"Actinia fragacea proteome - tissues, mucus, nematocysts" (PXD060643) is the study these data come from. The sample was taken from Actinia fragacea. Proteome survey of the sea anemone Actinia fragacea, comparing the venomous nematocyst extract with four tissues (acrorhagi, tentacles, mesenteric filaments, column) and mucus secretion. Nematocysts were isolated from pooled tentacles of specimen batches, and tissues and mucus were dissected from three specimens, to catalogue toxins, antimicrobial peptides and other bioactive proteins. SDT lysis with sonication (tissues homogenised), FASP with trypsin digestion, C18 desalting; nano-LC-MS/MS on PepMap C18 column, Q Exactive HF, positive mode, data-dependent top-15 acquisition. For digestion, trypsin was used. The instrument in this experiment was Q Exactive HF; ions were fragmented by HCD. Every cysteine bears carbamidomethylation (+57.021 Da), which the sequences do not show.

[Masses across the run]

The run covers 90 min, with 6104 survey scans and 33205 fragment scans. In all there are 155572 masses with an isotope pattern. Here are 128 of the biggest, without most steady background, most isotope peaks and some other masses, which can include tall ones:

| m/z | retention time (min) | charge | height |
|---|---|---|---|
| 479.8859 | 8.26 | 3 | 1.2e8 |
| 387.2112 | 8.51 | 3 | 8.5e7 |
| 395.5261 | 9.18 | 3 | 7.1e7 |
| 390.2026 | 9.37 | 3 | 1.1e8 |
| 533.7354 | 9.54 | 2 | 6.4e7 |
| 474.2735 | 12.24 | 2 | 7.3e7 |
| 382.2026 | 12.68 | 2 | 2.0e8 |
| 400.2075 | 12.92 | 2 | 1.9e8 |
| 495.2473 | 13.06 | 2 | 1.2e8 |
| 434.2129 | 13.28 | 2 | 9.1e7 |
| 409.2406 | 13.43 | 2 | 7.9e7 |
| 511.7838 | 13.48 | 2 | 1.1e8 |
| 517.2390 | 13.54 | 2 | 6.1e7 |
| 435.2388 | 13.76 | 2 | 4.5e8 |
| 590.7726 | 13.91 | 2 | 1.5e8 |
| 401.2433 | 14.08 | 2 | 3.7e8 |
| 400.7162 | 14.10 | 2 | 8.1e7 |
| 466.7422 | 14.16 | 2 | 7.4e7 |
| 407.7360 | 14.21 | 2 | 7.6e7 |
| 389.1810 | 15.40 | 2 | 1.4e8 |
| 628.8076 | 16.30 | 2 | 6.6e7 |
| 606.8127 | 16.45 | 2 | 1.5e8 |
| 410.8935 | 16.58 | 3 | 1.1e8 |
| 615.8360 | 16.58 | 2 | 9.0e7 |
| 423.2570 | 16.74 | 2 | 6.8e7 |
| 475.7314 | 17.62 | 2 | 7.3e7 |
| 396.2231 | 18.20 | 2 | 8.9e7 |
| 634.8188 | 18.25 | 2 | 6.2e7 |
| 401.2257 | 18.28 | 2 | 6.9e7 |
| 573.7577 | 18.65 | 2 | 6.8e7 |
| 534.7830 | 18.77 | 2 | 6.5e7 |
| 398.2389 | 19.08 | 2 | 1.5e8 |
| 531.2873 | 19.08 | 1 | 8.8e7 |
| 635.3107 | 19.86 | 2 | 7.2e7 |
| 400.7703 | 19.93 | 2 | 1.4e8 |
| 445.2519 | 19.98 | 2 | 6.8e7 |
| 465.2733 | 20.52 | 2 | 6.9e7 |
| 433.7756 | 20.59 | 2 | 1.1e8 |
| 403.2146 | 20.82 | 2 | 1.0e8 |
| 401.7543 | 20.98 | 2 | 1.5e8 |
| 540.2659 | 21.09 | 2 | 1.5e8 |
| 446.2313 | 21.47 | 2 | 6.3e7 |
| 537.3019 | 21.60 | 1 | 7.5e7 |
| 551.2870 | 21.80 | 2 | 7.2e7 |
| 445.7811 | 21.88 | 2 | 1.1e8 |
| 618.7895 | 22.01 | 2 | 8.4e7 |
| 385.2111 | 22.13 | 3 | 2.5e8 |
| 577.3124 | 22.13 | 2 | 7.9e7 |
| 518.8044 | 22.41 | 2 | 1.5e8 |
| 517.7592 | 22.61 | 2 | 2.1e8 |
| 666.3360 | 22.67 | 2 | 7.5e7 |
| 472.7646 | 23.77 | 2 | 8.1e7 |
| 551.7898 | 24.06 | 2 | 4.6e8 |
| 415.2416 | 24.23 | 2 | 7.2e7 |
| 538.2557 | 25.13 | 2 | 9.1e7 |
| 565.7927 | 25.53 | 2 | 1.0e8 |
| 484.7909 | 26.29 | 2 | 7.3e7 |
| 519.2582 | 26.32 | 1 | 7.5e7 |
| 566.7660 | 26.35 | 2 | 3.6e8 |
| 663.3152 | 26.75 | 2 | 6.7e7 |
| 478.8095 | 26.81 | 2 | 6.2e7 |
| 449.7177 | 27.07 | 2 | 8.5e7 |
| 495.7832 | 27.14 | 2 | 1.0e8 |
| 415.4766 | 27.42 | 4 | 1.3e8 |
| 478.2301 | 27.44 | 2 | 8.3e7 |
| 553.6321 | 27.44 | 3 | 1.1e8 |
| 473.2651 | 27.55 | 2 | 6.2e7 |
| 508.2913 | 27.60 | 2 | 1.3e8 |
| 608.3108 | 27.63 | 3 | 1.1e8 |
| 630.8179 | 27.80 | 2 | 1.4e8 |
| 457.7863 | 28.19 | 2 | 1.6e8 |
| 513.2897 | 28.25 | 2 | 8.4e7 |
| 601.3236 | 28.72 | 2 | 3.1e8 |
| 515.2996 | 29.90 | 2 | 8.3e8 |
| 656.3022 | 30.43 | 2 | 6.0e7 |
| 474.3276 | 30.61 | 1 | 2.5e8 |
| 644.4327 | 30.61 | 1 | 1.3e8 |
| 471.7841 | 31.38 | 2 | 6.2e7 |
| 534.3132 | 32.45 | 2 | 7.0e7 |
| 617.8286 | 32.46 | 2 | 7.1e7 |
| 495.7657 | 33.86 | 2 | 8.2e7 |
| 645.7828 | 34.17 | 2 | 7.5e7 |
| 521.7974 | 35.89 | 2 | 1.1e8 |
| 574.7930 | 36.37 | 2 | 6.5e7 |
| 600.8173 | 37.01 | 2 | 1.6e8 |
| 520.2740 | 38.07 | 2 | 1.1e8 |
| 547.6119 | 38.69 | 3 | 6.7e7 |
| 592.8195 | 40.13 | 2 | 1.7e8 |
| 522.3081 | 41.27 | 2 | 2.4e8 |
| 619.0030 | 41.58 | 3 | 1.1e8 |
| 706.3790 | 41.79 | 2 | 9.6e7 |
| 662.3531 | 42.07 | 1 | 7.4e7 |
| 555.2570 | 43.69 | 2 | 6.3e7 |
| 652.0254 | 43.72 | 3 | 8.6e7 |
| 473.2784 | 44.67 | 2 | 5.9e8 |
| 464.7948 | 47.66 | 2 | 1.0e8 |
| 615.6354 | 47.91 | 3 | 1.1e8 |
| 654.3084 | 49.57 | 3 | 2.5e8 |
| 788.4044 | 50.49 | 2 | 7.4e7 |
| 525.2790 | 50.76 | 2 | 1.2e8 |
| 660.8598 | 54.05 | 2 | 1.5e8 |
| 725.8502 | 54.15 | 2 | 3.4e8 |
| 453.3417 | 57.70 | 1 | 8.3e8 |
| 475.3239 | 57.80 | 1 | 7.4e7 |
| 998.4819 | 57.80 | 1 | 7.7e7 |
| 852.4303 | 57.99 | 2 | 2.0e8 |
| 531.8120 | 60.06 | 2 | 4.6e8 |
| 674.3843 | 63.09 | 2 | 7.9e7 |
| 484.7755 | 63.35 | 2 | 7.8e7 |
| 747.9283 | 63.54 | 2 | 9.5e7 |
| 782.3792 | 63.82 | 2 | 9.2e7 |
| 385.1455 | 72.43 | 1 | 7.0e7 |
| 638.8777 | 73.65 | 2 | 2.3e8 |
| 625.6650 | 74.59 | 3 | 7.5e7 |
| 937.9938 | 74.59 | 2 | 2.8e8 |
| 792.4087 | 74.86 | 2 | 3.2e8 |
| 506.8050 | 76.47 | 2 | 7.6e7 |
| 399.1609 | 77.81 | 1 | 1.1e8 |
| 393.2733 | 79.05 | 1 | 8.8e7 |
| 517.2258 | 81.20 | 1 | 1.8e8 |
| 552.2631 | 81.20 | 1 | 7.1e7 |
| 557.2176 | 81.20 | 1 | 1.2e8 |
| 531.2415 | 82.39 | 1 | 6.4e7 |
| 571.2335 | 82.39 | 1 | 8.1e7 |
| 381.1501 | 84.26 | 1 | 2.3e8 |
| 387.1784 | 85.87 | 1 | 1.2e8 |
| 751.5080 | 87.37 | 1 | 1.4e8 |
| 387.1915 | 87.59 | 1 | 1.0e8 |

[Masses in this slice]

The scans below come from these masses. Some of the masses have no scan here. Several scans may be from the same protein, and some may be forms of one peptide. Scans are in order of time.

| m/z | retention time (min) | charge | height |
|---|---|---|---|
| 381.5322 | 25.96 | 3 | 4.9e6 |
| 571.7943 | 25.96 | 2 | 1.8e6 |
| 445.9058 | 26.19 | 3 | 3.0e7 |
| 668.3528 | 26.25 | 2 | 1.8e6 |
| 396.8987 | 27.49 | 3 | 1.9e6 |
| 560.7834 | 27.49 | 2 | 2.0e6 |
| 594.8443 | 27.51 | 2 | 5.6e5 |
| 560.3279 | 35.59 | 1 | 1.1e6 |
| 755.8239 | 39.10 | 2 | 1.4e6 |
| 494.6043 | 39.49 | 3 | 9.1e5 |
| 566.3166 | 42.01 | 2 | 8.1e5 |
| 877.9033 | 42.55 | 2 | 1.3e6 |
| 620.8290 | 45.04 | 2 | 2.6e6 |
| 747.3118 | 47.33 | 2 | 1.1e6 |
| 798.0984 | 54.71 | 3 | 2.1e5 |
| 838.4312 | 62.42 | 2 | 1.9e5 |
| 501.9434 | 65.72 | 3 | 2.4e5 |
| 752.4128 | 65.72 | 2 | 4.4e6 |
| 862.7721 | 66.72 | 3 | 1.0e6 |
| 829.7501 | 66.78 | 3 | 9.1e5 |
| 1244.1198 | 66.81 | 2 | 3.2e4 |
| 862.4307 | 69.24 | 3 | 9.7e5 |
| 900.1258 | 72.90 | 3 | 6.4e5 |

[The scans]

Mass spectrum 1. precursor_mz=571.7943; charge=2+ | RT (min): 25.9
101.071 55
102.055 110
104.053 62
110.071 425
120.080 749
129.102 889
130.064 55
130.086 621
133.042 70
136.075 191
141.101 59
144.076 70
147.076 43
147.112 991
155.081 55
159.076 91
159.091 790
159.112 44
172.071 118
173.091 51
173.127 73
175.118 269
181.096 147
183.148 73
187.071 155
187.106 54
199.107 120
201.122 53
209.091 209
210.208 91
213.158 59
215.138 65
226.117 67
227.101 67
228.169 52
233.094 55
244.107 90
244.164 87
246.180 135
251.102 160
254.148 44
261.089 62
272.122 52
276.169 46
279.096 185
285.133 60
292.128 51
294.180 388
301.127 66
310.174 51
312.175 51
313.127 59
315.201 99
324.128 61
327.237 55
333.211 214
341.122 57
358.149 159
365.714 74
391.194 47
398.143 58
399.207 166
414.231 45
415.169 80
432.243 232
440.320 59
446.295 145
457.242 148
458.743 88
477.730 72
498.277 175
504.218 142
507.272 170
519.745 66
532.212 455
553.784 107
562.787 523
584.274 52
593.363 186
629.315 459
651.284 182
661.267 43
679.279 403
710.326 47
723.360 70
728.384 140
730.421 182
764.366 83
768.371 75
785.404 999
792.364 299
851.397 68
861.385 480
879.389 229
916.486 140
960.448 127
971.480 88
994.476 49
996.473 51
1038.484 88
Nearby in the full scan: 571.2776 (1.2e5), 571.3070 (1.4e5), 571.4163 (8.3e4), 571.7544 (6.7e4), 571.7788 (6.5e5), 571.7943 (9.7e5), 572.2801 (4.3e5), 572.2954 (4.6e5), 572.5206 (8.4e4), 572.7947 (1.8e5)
Top candidate: EPGEHFLSVK
Confidence: 99%
Labelled peaks:
102.055 a_1
110.071 imm H
120.080 imm F
129.102 y_1-H2O
130.086 y_1-NH3
147.112 y_1
155.081 int. PG
159.076 int. GE-CO
159.112 int. SV-CO
173.127 int. LS-CO
187.071 int. GE
187.106 int. SV
199.107 a_2
201.122 int. LS
209.091 b_2-H2O
227.101 b_2
228.169 y_2-H2O
246.180 y_2
285.133 int. HF
315.201 y_3-H2O
324.128 int. GEH
333.211 y_3
365.714 y_6²⁺
446.295 y_4
458.743 y_8²⁺
507.272 y_9²⁺
532.212 b_5-H2O
562.787 p-H2O²⁺
593.363 y_5
679.279 b_6-H2O
730.421 y_6
792.364 b_7-H2O
879.389 b_8-H2O
916.486 y_8
996.473 b_9
Likely also present: NGWGVMVSHR (2+, m/z 571.78): b_2 172.071, y_1 175.118, y_2 312.175, b_3 358.149, y_3 399.207, b_4 415.169, y_4 498.277, y_5 629.315, y_6 728.384, y_7 785.404, y_8 971.480

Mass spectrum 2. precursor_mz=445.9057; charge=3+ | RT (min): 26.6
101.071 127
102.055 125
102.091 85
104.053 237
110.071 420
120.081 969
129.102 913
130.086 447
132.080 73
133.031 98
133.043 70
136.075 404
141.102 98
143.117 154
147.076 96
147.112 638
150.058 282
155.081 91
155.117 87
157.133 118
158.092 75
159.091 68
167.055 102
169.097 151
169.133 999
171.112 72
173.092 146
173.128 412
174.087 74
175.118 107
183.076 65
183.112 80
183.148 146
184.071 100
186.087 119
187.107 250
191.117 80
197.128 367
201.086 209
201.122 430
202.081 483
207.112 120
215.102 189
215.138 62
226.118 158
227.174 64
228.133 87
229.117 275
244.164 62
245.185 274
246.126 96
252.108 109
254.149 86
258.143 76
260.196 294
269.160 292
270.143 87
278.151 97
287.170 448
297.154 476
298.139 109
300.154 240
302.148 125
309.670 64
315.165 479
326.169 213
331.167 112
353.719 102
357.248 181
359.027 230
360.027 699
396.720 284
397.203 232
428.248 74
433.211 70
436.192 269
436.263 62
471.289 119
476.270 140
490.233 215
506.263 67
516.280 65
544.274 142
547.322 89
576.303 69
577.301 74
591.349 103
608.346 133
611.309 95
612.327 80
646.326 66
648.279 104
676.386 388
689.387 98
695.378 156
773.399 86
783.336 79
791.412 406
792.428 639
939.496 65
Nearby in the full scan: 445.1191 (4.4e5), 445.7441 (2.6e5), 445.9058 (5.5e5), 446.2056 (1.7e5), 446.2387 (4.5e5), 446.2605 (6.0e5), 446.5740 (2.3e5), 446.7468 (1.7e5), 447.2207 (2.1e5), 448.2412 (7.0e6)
Top candidate: PVEAFPSHNPIK
Confidence: 99%
Labelled peaks:
102.055 imm E
110.071 imm H
120.081 imm F
129.102 y_1-H2O
130.086 y_1-NH3
147.112 y_1
169.133 a_2
197.128 b_2
260.196 y_2
300.154 int. VEA
326.169 b_3
357.248 y_3
396.720 y_7²⁺
397.203 b_4
433.211 b_8²⁺
436.192 int. PSHN
471.289 y_4
490.233 b_9²⁺
516.280 a_5
544.274 b_5
608.346 y_5
611.309 y_11-NH3²⁺
646.326 int. PSHNPI
695.378 y_6
792.428 y_7
939.496 y_8

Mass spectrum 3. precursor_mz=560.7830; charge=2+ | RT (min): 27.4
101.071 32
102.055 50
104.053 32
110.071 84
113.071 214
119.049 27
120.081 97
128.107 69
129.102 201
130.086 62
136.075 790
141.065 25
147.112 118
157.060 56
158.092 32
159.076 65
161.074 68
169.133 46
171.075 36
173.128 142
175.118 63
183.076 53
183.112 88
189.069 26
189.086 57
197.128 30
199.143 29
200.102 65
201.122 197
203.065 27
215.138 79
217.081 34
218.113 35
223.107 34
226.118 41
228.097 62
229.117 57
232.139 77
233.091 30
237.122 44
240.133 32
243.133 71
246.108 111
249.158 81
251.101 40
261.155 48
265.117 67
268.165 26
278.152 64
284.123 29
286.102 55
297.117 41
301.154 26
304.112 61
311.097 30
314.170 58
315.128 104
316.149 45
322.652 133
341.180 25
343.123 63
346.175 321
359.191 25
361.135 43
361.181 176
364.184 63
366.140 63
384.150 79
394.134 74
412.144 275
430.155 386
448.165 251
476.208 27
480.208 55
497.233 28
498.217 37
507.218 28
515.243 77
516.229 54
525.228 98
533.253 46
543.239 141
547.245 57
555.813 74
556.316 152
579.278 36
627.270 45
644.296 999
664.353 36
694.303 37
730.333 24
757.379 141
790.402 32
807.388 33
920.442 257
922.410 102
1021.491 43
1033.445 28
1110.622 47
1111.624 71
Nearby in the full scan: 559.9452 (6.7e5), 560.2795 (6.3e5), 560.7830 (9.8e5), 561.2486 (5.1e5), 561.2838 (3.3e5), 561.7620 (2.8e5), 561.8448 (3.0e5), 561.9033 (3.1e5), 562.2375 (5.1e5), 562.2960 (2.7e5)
Top candidate: VTYLPADEGR
Confidence: 99%
Labelled peaks:
102.055 imm E
136.075 imm Y
158.092 y_1-NH3
173.128 a_2
175.118 y_1
183.112 b_2-H2O
201.122 b_2
232.139 y_2
265.117 y_5-H2O²⁺
284.123 int. PAD
322.652 y_6²⁺
346.175 b_3-H2O
361.181 y_3
364.184 b_3
476.208 y_4
547.245 y_5
556.316 b_5-H2O
627.270 y_6-NH3
644.296 y_6
757.379 y_7
920.442 y_8
1021.491 y_9

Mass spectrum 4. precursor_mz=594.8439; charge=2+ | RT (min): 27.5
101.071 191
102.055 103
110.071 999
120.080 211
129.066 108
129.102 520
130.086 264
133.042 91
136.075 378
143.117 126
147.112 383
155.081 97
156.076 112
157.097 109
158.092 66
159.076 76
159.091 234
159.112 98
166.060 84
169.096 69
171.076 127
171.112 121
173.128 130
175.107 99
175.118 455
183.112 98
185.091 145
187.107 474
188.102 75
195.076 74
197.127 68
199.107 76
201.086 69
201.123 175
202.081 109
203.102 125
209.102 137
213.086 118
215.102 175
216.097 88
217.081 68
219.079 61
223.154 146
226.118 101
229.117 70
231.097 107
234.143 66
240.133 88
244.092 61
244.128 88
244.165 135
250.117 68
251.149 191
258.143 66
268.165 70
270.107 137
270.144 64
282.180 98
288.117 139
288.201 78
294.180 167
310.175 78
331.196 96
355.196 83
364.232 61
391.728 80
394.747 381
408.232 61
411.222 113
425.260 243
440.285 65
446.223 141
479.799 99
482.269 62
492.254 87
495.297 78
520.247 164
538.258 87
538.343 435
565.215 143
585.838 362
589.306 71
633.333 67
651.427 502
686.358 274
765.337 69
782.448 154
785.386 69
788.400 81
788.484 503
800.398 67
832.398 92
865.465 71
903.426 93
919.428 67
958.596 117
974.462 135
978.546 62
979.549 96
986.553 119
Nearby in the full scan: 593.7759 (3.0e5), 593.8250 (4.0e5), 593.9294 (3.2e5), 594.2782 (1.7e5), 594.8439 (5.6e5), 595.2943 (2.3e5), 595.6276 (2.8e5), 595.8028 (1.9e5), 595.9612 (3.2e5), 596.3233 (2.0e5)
Top candidate: ETGIHLIHIR
Confidence: 99%
Labelled peaks:
102.055 a_1
110.071 imm H
158.092 y_1-NH3
175.118 y_1
203.102 a_2
213.086 b_2-H2O
231.097 b_2
270.107 b_3-H2O
288.117 b_3
288.201 y_2
364.232 int. IHL
394.747 y_6²⁺
408.232 y_3-NH3
425.260 y_3
479.799 y_8²⁺
520.247 b_5-H2O
538.258 b_5
538.343 y_4
585.838 p-H2O²⁺
633.333 b_6-H2O
651.427 y_5
788.484 y_6
958.596 y_8

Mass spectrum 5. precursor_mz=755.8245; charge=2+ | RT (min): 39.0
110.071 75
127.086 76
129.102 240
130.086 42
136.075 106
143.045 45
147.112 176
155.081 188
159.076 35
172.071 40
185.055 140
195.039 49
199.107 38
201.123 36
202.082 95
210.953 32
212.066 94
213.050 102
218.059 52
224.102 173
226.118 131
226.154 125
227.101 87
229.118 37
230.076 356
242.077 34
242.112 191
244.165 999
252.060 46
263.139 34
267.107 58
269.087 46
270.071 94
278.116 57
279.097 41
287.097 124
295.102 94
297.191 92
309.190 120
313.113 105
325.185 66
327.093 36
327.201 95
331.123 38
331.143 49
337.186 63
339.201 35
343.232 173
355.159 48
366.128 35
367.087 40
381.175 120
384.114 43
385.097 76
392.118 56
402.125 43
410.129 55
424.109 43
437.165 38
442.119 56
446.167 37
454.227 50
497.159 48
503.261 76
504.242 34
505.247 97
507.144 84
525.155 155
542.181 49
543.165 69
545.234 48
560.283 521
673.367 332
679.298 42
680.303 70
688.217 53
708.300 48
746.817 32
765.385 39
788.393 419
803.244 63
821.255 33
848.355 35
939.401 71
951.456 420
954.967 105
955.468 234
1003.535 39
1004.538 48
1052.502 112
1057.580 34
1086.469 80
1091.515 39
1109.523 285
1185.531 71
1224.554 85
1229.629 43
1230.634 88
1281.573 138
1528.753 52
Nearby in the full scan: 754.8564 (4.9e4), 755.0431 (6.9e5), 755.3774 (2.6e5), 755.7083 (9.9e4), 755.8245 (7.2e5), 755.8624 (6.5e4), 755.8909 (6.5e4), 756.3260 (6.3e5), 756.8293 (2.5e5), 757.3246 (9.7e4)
Top candidate: DNGDGTYDIGCVPK
Confidence: 99%
Labelled peaks:
129.102 y_1-H2O
130.086 y_1-NH3
136.075 imm Y
147.112 y_1
159.076 int. GT
172.071 int. NG
201.123 int. DI-CO
202.082 a_2
212.066 b_2-H2O
213.050 b_2-NH3
218.059 int. GC
226.154 y_2-H2O
229.118 int. DI
230.076 b_2
244.165 y_2
269.087 b_3-H2O
270.071 b_3-NH3
279.097 int. YD
287.097 b_3
331.123 int. GDGT
331.143 int. IGC
343.232 y_3
384.114 b_4-H2O
385.097 b_4-NH3
402.125 b_4
437.165 int. DGTY
442.119 b_5-NH3
446.167 int. DIGC
503.261 y_4
542.181 b_6-H2O
543.165 b_6-NH3
560.283 y_5
673.367 y_6
746.817 p-H2O²⁺
788.393 y_7
821.255 b_8-NH3
951.456 y_8
1052.502 y_9
1091.515 y_10-H2O
1109.523 y_10
1224.554 y_11
1281.573 y_12

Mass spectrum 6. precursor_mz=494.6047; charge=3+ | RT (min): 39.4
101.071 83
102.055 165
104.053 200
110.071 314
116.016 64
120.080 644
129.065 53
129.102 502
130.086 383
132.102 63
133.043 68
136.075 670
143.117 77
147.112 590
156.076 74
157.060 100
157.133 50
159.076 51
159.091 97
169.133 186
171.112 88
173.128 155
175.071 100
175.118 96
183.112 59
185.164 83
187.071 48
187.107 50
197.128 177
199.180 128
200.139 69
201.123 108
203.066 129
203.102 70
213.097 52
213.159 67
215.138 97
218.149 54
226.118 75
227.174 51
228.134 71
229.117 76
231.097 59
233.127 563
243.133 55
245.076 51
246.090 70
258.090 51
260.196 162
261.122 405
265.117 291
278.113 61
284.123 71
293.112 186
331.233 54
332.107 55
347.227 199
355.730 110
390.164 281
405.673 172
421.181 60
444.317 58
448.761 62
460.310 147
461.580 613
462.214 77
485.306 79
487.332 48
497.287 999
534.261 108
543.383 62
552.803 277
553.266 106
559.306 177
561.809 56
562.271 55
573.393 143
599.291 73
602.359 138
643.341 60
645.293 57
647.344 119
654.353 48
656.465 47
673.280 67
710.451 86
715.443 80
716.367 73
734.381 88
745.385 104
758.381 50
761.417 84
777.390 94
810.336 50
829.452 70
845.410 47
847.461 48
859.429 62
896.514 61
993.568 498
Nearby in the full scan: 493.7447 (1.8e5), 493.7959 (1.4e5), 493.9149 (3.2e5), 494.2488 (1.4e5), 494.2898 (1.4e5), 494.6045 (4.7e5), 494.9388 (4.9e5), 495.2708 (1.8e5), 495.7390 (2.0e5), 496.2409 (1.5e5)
Top candidate: VPYEPGEHLISIK
Confidence: 99%
Labelled peaks:
102.055 imm E
110.071 imm H
129.102 y_1-H2O
130.086 y_1-NH3
136.075 imm Y
147.112 y_1
169.133 a_2
197.128 b_2
260.196 y_2
284.123 int. EPG
347.227 y_3
355.730 y_6²⁺
390.164 int. PYE
421.181 int. PGEH
448.761 y_8²⁺
460.310 y_4
461.580 y_12³⁺
497.287 y_9²⁺
534.261 int. PGEHL
552.803 y_10-H2O²⁺
561.809 y_10²⁺
573.393 y_5
643.341 y_11²⁺
647.344 int. PGEHLI
673.280 int. PYEPGE
710.451 y_6
896.514 y_8
993.568 y_9

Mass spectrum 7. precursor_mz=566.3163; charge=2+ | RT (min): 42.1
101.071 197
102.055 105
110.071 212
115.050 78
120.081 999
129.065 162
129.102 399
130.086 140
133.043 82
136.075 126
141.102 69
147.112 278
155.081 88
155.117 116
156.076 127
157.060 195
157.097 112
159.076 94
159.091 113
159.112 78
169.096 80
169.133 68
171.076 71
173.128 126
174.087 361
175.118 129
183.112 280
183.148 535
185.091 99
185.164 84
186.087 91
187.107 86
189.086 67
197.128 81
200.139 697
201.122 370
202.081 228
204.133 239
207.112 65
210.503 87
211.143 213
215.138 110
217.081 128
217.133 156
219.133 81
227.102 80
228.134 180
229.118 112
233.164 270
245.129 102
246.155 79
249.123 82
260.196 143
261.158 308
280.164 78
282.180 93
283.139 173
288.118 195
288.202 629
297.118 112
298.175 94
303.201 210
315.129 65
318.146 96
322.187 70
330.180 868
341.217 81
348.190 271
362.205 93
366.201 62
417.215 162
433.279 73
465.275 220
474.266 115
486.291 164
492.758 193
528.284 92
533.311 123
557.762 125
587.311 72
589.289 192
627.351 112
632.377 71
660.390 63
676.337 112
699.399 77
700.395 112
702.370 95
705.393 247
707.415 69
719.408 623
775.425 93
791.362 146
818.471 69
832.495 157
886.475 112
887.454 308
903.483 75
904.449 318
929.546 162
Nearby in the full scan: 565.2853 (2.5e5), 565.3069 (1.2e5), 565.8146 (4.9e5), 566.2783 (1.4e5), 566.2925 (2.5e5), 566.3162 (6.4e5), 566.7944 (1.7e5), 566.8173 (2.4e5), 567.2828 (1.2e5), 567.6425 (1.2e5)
Top candidate: NSPISVMVVGK with an M+1 precursor
Confidence: 99%
Labelled peaks:
129.102 y_1-H2O
130.086 y_1-NH3
147.112 y_1
174.087 a_2
187.107 y_2-NH3
202.081 b_2
204.133 y_2
303.201 y_3
465.275 y_9²⁺
533.311 y_5
632.377 y_6
719.408 y_7
832.495 y_8
929.546 y_9

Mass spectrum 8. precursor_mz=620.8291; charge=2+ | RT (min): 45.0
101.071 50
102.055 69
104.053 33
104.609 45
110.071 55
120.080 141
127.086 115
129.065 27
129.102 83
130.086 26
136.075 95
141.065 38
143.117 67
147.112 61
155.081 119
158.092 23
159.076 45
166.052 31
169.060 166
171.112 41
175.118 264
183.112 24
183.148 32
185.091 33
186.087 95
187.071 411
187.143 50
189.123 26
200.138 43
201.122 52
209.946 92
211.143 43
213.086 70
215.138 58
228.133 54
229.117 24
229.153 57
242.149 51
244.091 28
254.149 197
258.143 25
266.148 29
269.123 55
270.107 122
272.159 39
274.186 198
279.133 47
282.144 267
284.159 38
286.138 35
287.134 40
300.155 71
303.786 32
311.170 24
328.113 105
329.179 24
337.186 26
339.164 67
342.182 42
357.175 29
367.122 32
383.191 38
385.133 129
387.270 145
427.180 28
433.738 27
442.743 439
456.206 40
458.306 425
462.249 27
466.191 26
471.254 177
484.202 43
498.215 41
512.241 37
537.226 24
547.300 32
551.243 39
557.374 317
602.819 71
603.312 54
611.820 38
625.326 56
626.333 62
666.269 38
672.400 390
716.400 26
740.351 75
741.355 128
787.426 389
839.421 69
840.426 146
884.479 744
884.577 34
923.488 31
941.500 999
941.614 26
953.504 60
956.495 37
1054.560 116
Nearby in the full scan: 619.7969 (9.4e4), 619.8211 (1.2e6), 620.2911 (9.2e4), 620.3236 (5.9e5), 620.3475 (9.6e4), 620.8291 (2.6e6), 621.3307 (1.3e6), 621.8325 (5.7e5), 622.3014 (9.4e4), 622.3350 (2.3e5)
Top candidate: EGLGPDDVAIVR
Confidence: 99%
Labelled peaks:
102.055 a_1
127.086 int. GP-CO
143.117 int. GL-CO
155.081 int. GP
158.092 y_1-NH3
159.076 a_2
169.060 b_2-H2O
171.112 int. GL
175.118 y_1
185.091 int. PD-CO
187.071 b_2
213.086 int. PD
228.133 int. GLG
270.107 int. GPD
272.159 a_3
274.186 y_2
282.144 b_3-H2O
286.138 int. DVA
300.155 b_3
328.113 int. PDD
329.179 a_4
339.164 b_4-H2O
357.175 b_4
383.191 int. LGPD
385.133 int. GPDD
387.270 y_3
427.180 int. PDDV
433.738 y_8-H2O²⁺
442.743 y_8²⁺
458.306 y_4
462.249 y_9-H2O²⁺
471.254 y_9²⁺
498.215 int. PDDVA
547.300 y_11-H2O²⁺
551.243 b_6-H2O
557.374 y_5
611.820 p-H2O²⁺
666.269 b_7-H2O
672.400 y_6
787.426 y_7
884.479 y_8
923.488 y_9-H2O
941.500 y_9

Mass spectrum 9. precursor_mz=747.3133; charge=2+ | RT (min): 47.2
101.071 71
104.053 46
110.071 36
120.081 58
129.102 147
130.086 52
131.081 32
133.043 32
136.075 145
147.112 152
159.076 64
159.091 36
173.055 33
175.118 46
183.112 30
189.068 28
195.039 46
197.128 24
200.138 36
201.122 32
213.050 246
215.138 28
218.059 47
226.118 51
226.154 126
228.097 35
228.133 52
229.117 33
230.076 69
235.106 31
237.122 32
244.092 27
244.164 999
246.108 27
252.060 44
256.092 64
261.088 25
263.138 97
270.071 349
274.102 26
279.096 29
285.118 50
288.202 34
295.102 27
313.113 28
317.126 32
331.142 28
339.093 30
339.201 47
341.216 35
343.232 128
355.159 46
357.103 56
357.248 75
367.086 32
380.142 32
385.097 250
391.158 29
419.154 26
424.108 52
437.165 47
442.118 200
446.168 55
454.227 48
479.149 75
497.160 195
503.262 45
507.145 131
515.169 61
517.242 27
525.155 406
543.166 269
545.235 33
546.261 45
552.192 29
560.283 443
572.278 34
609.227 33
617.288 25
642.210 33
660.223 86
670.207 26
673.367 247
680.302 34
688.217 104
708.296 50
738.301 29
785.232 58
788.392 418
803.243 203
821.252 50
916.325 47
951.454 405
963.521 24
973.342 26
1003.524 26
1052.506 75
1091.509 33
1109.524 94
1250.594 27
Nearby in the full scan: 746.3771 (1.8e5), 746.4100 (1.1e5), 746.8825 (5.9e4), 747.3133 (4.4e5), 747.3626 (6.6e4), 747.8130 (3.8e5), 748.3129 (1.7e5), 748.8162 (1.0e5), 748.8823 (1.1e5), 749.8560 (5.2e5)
Compared with scan 5, this peptide measures about 17.02 Da lighter. The peaks in common include scan 5's y_3, y_4, y_5, y_6, y_7, y_8, y_9 and y_10. Shifted by that mass: that scan's b_2 to 213.050, b_3 to 270.071, b_4 to 385.097.
Top candidate: DN[-17.0265]GDGTYDIGCVPK
Confidence: 70%
Labelled peaks:
129.102 y_1-H2O
130.086 y_1-NH3
131.081 int. GT-CO
133.043 imm C(cam)
136.075 imm Y
147.112 y_1
159.076 int. GT
173.055 int. GD
195.039 b_2-H2O
197.128 int. VP
201.122 int. DI-CO
213.050 b_2
218.059 int. GC
226.154 y_2-H2O
229.117 int. DI
230.076 int. GDG
244.164 y_2
252.060 b_3-H2O
256.092 int. DGT-H2O
270.071 b_3
274.102 int. DGT
279.096 int. YD
317.126 int. GCV
331.142 int. IGC
343.232 y_3
357.103 a_4
367.086 b_4-H2O
380.142 int. TYD
385.097 b_4
424.108 b_5-H2O
437.165 int. DGTY
442.118 b_5
446.168 int. DIGC
503.262 y_4
515.169 a_6
525.155 b_6-H2O
543.166 b_6
546.261 y_10-H2O²⁺
560.283 y_5
673.367 y_6
688.217 b_7-H2O
738.301 p-H2O²⁺
788.392 y_7
803.243 b_8-H2O
821.252 b_8
916.325 b_9-H2O
951.454 y_8
973.342 b_10-H2O
1052.506 y_9
1091.509 y_10-H2O
1109.524 y_10

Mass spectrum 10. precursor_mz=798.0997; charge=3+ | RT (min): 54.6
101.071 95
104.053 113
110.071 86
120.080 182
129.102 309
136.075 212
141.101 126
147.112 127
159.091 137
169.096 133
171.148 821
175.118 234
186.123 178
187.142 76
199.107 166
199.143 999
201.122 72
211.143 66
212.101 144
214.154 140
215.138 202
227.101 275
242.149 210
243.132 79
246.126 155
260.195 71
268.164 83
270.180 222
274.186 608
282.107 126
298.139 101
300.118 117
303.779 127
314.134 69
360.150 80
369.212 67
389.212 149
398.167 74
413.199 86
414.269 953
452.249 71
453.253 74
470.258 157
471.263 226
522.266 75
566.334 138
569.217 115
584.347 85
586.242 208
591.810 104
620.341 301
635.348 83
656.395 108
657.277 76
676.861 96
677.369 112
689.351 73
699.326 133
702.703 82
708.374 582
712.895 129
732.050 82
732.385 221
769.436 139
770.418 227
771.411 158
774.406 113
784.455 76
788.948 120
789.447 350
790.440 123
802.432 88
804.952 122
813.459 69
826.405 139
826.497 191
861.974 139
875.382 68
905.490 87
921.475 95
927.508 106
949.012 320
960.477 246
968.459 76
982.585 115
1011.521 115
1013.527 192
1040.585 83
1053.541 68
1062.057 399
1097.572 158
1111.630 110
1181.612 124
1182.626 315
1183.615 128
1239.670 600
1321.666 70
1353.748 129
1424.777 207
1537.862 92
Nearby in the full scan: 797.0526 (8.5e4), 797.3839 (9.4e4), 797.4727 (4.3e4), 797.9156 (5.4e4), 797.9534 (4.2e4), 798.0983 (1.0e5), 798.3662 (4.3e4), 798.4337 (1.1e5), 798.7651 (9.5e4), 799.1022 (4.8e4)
Top candidate: VVAPESSNAIGKPCGVGLEIPGLK
Confidence: 99%
Labelled peaks:
129.102 y_1-H2O
147.112 y_1
171.148 a_2
199.143 b_2
242.149 int. AIG
260.195 y_2
268.164 int. VAP
270.180 b_3
298.139 int. APE
314.134 int. PES
360.150 int. SSNA
414.269 y_4
586.242 int. PESSNA
620.341 y_12²⁺
656.395 y_6
708.374 y_21³⁺
712.895 y_14²⁺
732.050 y_22³⁺
769.436 y_15²⁺
804.952 y_16²⁺
826.497 y_8
861.974 y_17²⁺
905.490 y_18²⁺
949.012 y_19²⁺
982.585 y_10
1013.527 y_20²⁺
1053.541 y_21-NH3²⁺
1062.057 y_21²⁺
1097.572 y_22²⁺
1239.670 y_12
1424.777 y_14
1537.862 y_15

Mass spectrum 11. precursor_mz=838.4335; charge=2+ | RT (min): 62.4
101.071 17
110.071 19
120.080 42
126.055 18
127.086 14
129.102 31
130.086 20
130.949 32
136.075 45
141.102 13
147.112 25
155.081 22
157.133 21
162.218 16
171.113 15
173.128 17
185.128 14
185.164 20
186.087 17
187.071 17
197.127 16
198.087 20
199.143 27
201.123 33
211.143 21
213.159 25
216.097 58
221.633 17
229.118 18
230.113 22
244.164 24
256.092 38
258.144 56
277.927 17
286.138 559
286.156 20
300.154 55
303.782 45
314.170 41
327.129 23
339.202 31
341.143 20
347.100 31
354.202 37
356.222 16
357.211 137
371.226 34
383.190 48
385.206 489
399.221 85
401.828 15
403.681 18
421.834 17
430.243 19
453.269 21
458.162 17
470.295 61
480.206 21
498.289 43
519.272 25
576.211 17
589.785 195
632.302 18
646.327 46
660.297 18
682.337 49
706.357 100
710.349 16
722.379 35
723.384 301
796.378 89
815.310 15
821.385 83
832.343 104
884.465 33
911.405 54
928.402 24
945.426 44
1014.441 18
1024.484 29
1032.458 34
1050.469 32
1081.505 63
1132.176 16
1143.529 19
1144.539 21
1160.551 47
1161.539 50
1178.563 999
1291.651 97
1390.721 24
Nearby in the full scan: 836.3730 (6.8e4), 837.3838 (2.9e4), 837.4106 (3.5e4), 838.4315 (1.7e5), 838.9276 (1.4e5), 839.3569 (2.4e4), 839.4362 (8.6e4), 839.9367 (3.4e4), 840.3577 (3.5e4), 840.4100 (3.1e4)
Top candidate: ADVVIPGLDNYGDLSK
Confidence: 99%
Labelled peaks:
127.086 int. PG-CO
129.102 y_1-H2O
130.086 y_1-NH3
136.075 imm Y
147.112 y_1
155.081 int. PG
171.113 int. GL
173.128 int. LS-CO
185.164 int. VI-CO
187.071 b_2
199.143 int. VV
201.123 int. LS
211.143 int. IP
213.159 int. VI
229.118 int. LD
258.144 a_3
286.138 b_3
314.170 int. DVV
357.211 a_4
383.190 int. PGLD
385.206 b_4
470.295 a_5
498.289 b_5
519.272 y_5
589.785 y_11²⁺
646.327 y_12²⁺
660.297 int. PGLDNY
682.337 y_6
796.378 y_7
911.405 y_8
1024.484 y_9
1081.505 y_10
1160.551 y_11-H2O
1161.539 y_11-NH3
1178.563 y_11
1291.651 y_12
1390.721 y_13

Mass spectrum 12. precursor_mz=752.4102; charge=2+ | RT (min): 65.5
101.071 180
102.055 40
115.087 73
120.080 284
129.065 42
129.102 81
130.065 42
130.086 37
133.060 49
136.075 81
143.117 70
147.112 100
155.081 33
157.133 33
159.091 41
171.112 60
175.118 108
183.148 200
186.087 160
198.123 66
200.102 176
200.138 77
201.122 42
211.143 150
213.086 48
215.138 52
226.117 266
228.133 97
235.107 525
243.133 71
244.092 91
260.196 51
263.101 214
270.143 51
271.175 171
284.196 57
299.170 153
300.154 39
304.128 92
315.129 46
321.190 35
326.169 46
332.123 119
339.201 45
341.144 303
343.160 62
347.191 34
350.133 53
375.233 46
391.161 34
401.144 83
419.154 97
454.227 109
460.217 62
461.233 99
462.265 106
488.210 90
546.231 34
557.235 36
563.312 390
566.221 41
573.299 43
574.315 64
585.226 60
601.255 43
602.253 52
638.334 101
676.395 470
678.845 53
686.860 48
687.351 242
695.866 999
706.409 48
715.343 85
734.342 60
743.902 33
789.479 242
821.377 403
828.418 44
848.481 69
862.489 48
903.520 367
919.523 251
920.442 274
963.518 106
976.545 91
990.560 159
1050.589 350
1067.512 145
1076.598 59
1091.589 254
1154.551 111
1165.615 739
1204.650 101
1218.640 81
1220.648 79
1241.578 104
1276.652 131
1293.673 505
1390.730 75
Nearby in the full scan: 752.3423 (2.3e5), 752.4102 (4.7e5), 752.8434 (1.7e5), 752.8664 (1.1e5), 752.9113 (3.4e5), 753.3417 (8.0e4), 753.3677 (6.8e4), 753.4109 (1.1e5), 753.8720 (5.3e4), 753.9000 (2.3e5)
Top candidate: LPQDFNLLTSSLR
Confidence: 99%
Labelled peaks:
101.071 imm Q
120.080 imm F
175.118 y_1
183.148 a_2
198.123 int. PQ-CO
200.138 int. NL-CO
201.122 int. SL
211.143 b_2
215.138 int. LT
226.117 int. PQ
228.133 int. NL
235.107 int. DF-CO
244.092 int. QD
263.101 int. DF
271.175 y_2-NH3
321.190 b_3-H2O
339.201 b_3
341.144 int. PQD
375.233 y_3
391.161 int. QDF
454.227 b_4
462.265 y_4
488.210 int. PQDF
563.312 y_5
602.253 int. PQDFN
638.334 y_11-H2O²⁺
676.395 y_6
686.860 y_12-H2O²⁺
687.351 y_12-NH3²⁺
695.866 y_12²⁺
715.343 b_6
743.902 p-NH3²⁺
789.479 y_7
828.418 b_7
903.520 y_8
1050.589 y_9
1165.615 y_10
1276.652 y_11-NH3
1293.673 y_11
1390.730 y_12
Likely also present: AGGEIITFDQLALR (2+, m/z 752.41): b_2 129.065, b_3 186.087, b_4 315.129, y_8 963.518, y_9 1076.598

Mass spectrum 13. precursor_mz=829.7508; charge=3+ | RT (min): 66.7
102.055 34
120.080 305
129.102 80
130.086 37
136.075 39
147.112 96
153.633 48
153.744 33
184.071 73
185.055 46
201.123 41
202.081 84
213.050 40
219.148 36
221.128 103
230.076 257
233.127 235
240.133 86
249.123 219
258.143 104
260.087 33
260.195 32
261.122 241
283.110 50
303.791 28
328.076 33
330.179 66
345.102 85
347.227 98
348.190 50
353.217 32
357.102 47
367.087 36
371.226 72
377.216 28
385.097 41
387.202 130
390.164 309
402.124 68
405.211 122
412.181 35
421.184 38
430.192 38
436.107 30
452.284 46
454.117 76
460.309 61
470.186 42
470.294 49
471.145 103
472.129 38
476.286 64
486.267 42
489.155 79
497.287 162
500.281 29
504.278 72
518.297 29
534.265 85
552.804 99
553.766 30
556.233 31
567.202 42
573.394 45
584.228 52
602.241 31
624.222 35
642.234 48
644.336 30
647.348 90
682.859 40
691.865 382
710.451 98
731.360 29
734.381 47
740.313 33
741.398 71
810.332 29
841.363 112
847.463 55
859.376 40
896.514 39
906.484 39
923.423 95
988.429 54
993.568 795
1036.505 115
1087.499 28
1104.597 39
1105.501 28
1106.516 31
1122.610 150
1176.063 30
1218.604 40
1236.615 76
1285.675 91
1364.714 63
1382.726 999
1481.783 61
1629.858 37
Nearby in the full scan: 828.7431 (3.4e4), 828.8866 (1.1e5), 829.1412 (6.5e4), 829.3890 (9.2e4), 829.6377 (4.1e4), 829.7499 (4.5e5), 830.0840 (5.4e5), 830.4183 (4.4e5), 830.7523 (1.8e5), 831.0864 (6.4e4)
Against scan 6, this peptide measures about 1005.44 Da heavier. Shared peaks include scan 6's y_2, y_3, y_4, y_5, y_6, y_8, y_9 and y_9²⁺.
Top candidate: NDDGSLGVTFVPYEPGEHLISIK
Confidence: 99%
Labelled peaks:
102.055 imm E
120.080 imm F
129.102 y_1-H2O
130.086 y_1-NH3
136.075 imm Y
147.112 y_1
201.123 int. SL
202.081 a_2
213.050 b_2-NH3
221.128 int. TF-CO
230.076 b_2
233.127 int. PY-CO
240.133 int. GSL-H2O
249.123 int. TF
258.143 int. GSL
260.087 int. DGS
260.195 y_2
261.122 int. PY
328.076 b_3-NH3
330.179 int. VTF-H2O
345.102 b_3
347.227 y_3
348.190 int. VTF
371.226 int. LGVT
385.097 b_4-NH3
390.164 int. PYE
402.124 b_4
405.211 int. GVTF
421.184 int. PGEH
460.309 y_4
471.145 b_5-H2O
472.129 b_5-NH3
489.155 b_5
497.287 y_9²⁺
534.265 int. PGEHL
552.804 y_10-H2O²⁺
573.394 y_5
584.228 b_6-H2O
602.241 b_6
642.234 b_7-NH3
647.348 int. PGEHLI
682.859 y_12-H2O²⁺
691.865 y_12²⁺
710.451 y_6
740.313 b_8-H2O
741.398 y_13²⁺
841.363 b_9-H2O
859.376 b_9
896.514 y_8
906.484 y_16-NH3²⁺
988.429 b_10-H2O
993.568 y_9
1087.499 b_11-H2O
1104.597 y_10-H2O
1105.501 b_11
1122.610 y_10
1285.675 y_11
1364.714 y_12-H2O
1382.726 y_12
1481.783 y_13

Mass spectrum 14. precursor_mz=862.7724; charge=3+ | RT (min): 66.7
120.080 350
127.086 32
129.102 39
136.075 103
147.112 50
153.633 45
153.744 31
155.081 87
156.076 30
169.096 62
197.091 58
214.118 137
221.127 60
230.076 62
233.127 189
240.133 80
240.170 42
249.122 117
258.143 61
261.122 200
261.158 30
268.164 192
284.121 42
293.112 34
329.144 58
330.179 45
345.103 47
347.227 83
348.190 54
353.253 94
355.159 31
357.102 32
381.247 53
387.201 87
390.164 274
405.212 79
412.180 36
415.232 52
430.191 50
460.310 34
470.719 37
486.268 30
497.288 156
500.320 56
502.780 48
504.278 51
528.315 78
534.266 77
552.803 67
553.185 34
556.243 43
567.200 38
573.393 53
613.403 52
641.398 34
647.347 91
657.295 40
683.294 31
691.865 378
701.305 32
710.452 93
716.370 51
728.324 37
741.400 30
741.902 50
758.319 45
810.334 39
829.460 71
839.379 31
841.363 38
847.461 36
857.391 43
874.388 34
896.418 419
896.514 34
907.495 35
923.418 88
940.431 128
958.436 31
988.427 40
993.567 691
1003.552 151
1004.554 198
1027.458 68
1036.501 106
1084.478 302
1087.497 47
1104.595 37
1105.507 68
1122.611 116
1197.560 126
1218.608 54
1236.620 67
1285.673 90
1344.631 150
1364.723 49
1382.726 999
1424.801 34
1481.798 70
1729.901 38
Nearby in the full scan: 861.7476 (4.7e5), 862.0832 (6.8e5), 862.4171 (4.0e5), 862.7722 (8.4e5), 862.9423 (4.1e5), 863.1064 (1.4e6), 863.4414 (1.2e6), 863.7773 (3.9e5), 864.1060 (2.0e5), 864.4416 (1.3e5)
Relative to scan 13, the neutral mass is about 99.06 Da heavier. Recurring here: that scan's y_9, y_9²⁺, y_10, y_11, y_12, y_12²⁺, y_13 and y_13²⁺. Moved by the same mass: scan 13's b_2 to 329.144 (b_3 here), b_6 to 701.305 (b_7 here), b_9 to 958.436 (b_10 here).
Top candidate: VNDDGSLGVTFVPYEPGEHLISIK
Confidence: 99%
Labelled peaks:
120.080 imm F
127.086 int. PG-CO
129.102 y_1-H2O
136.075 imm Y
147.112 y_1
155.081 int. PG
197.091 b_2-NH3
214.118 b_2
221.127 int. TF-CO
230.076 int. ND
233.127 int. PY-CO
240.133 int. GSL-H2O
249.122 int. TF
258.143 int. GSL
261.122 int. PY
284.121 int. EPG
293.112 int. YE
329.144 b_3
330.179 int. VTF-H2O
345.103 int. NDD
347.227 y_3
348.190 int. VTF
390.164 int. PYE
405.212 int. GVTF
460.310 y_4
497.288 y_9²⁺
534.266 int. PGEHL
552.803 y_10-H2O²⁺
573.393 y_5
647.347 int. PGEHLI
683.294 b_7-H2O
691.865 y_12²⁺
701.305 b_7
710.452 y_6
741.400 y_13²⁺
741.902 y_13²⁺ iso1
839.379 b_9-H2O
857.391 b_9
896.514 y_8
940.431 b_10-H2O
958.436 b_10
993.567 y_9
1087.497 b_11-H2O
1104.595 y_10-H2O
1105.507 b_11
1122.611 y_10
1285.673 y_11
1364.723 y_12-H2O
1382.726 y_12
1481.798 y_13
1729.901 y_15

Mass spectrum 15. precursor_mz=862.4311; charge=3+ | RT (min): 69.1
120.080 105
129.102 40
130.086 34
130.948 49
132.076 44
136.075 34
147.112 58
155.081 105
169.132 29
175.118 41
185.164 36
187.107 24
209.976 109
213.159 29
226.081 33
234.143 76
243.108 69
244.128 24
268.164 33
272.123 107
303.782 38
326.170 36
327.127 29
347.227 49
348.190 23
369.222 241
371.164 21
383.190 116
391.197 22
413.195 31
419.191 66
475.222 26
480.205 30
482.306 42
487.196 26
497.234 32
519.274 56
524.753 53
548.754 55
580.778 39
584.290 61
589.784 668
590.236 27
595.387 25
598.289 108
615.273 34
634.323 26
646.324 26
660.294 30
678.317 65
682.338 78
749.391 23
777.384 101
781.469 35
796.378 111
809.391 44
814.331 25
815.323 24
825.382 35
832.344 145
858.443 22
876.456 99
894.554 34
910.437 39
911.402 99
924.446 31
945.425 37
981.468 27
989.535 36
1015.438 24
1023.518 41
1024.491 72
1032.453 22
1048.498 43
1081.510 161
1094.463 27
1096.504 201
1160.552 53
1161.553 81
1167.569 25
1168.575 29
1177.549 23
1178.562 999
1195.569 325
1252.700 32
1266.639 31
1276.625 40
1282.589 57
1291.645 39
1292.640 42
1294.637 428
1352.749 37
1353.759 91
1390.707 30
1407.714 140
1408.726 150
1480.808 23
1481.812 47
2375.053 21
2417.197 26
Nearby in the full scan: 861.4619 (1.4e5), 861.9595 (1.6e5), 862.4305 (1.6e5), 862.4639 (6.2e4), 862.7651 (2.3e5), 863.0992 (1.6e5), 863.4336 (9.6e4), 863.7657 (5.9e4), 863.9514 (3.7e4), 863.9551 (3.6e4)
Relative to scan 11, the neutral mass is about 909.42 Da heavier. The peaks in common include that scan's y_8, y_9, y_10, y_11, y_11²⁺, y_12, y_12²⁺ and y_13. Shifted by that mass: that scan's b_2 to 1096.504 (b_11 here), b_3 to 1195.569 (b_12 here), b_4 to 1294.637 (b_13 here), b_5 to 1407.714 (b_14 here).
Top candidate: GDVFPVGHTADVVIPGLDNYGDLSK
Confidence: 99%
Labelled peaks:
120.080 imm F
129.102 y_1-H2O
130.086 y_1-NH3
136.075 imm Y
147.112 y_1
155.081 int. PG
185.164 int. VI-CO
213.159 int. VI
234.143 y_2
244.128 a_3
268.164 int. IPG
272.123 b_3
347.227 y_3
383.190 int. PGLD
391.197 a_4
419.191 b_4
497.234 int. PGLDN
519.274 y_5
548.754 b_11²⁺
580.778 y_11-H2O²⁺
589.784 y_11²⁺
598.289 b_12²⁺
646.324 y_12²⁺
660.294 int. PGLDNY
682.338 y_6
796.378 y_7
809.391 b_8
910.437 b_9
911.402 y_8
981.468 b_10
1024.491 y_9
1081.510 y_10
1096.504 b_11
1160.552 y_11-H2O
1167.569 b_23-H2O²⁺
1177.549 b_12-H2O
1178.562 y_11
1195.569 b_12
1266.639 a_13
1276.625 b_13-H2O
1291.645 y_12
1292.640 y_12 iso1
1294.637 b_13
1390.707 y_13
1407.714 b_14
1408.726 b_14 iso1

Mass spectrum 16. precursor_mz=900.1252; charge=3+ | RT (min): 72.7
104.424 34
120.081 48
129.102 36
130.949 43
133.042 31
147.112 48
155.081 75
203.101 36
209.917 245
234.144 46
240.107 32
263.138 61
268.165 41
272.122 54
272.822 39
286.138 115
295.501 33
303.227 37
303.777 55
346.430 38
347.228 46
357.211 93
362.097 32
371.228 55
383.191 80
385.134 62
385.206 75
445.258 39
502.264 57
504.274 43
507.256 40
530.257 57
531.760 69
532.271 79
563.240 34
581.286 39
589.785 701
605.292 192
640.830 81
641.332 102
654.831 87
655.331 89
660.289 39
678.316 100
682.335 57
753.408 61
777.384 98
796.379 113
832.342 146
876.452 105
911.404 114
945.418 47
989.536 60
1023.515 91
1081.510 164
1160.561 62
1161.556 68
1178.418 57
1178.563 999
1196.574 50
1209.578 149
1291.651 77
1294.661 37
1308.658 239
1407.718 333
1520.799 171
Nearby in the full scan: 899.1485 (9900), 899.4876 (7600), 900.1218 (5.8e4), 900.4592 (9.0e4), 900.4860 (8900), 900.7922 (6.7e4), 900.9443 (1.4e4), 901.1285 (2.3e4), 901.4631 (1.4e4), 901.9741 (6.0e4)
Relative to scan 15, this peptide measures about 113.08 Da heavier. Shared peaks include scan 15's y_3, y_6, y_7, y_8, y_10, y_11, y_11²⁺ and y_12. Moved by the same mass, divided by the ion's charge: scan 15's b_3 to 385.206 (b_4 here), b_4 to 532.271 (b_5 here), b_9 to 1023.515 (b_10 here), b_11 to 1209.578 (b_12 here), b_11²⁺ to 605.292 (b_12²⁺ here).
Top candidate: LGDVFPVGHTADVVIPGLDNYGDLSK
Confidence: 99%
Labelled peaks:
120.081 imm F
129.102 y_1-H2O
147.112 y_1
155.081 int. PG
234.144 y_2
268.165 int. IPG
272.122 int. GDV
286.138 b_3
347.228 y_3
357.211 a_4
383.191 int. PGLD
385.206 b_4
532.271 b_5
589.785 y_11²⁺
605.292 b_12²⁺
654.831 b_13²⁺
655.331 b_13²⁺ iso1
682.335 y_6
796.379 y_7
911.404 y_8
1023.515 b_10
1081.510 y_10
1160.561 y_11-H2O
1161.556 y_11-H2O iso1
1178.563 y_11
1209.578 b_12
1291.651 y_12
1308.658 b_13
1407.718 b_14
1520.799 b_15

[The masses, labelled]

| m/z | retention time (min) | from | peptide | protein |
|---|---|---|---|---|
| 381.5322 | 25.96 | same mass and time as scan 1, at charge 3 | EPGEHFLSVK | Filamin-A-like (A0A6P8IWE9) |
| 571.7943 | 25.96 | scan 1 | EPGEHFLSVK | Filamin-A-like (A0A6P8IWE9) |
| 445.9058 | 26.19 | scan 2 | PVEAFPSHNPIK | Filamin-A-like (A0A6P8IWE9) |
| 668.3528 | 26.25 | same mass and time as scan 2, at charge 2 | PVEAFPSHNPIK | Filamin-A-like (A0A6P8IWE9) |
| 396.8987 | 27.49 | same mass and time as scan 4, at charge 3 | ETGIHLIHIR | Filamin-A-like (A0A6P8IWE9) |
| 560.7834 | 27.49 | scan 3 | VTYLPADEGR | Filamin-A-like (A0A6P8IWE9) |
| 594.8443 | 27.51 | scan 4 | ETGIHLIHIR | Filamin-A-like (A0A6P8IWE9) |
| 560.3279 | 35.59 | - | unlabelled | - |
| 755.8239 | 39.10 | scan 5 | DNGDGTYDIGCVPK | Filamin-A-like (A0A6P8IWE9) |
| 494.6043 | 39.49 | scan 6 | VPYEPGEHLISIK | Filamin-A-like (A0A6P8IWE9) |
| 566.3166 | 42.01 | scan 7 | NSPISVMVVGK with an M+1 precursor | Filamin-A-like (A0A6P8IWE9) |
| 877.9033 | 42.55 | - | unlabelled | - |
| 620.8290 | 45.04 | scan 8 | EGLGPDDVAIVR | Filamin-A-like (A0A6P8IWE9) |
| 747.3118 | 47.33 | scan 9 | DN[-17.0265]GDGTYDIGCVPK (uncertain) | Filamin-A-like (A0A6P8IWE9), if the peptide is right |
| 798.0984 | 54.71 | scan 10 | VVAPESSNAIGKPCGVGLEIPGLK | Filamin-A-like (A0A6P8IWE9) |
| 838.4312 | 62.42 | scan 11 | ADVVIPGLDNYGDLSK | Filamin-A-like (A0A6P8IWE9) |
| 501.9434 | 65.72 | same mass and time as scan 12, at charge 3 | LPQDFNLLTSSLR | Filamin-A-like (A0A6P8IWE9) |
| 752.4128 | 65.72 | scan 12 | LPQDFNLLTSSLR | Filamin-A-like (A0A6P8IWE9) |
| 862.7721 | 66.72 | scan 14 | VNDDGSLGVTFVPYEPGEHLISIK | Filamin-A-like (A0A6P8IWE9) |
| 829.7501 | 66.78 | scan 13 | NDDGSLGVTFVPYEPGEHLISIK | Filamin-A-like (A0A6P8IWE9) |
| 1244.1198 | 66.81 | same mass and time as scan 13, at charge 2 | NDDGSLGVTFVPYEPGEHLISIK | Filamin-A-like (A0A6P8IWE9) |
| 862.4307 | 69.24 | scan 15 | GDVFPVGHTADVVIPGLDNYGDLSK | Filamin-A-like (A0A6P8IWE9) |
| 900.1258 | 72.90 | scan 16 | LGDVFPVGHTADVVIPGLDNYGDLSK | Filamin-A-like (A0A6P8IWE9) |

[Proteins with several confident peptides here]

- Scans 1, 2, 3, 4, 5, 6, 7, 8, 10, 11, 12, 13, 14, 15 and 16: 15 peptides of Filamin-A-like (LOC116305872, A0A6P8IWE9, Actinia tenebrosa). These scans cover residues 1289-1298, 1427-1438, 1545-1556, 1573-1586, 1757-1780, 1800-1825, 1859-1868, 1948-1957, 2053-2063 and 2239-2275 of its 2923 residues. Scan 9 may belong here too.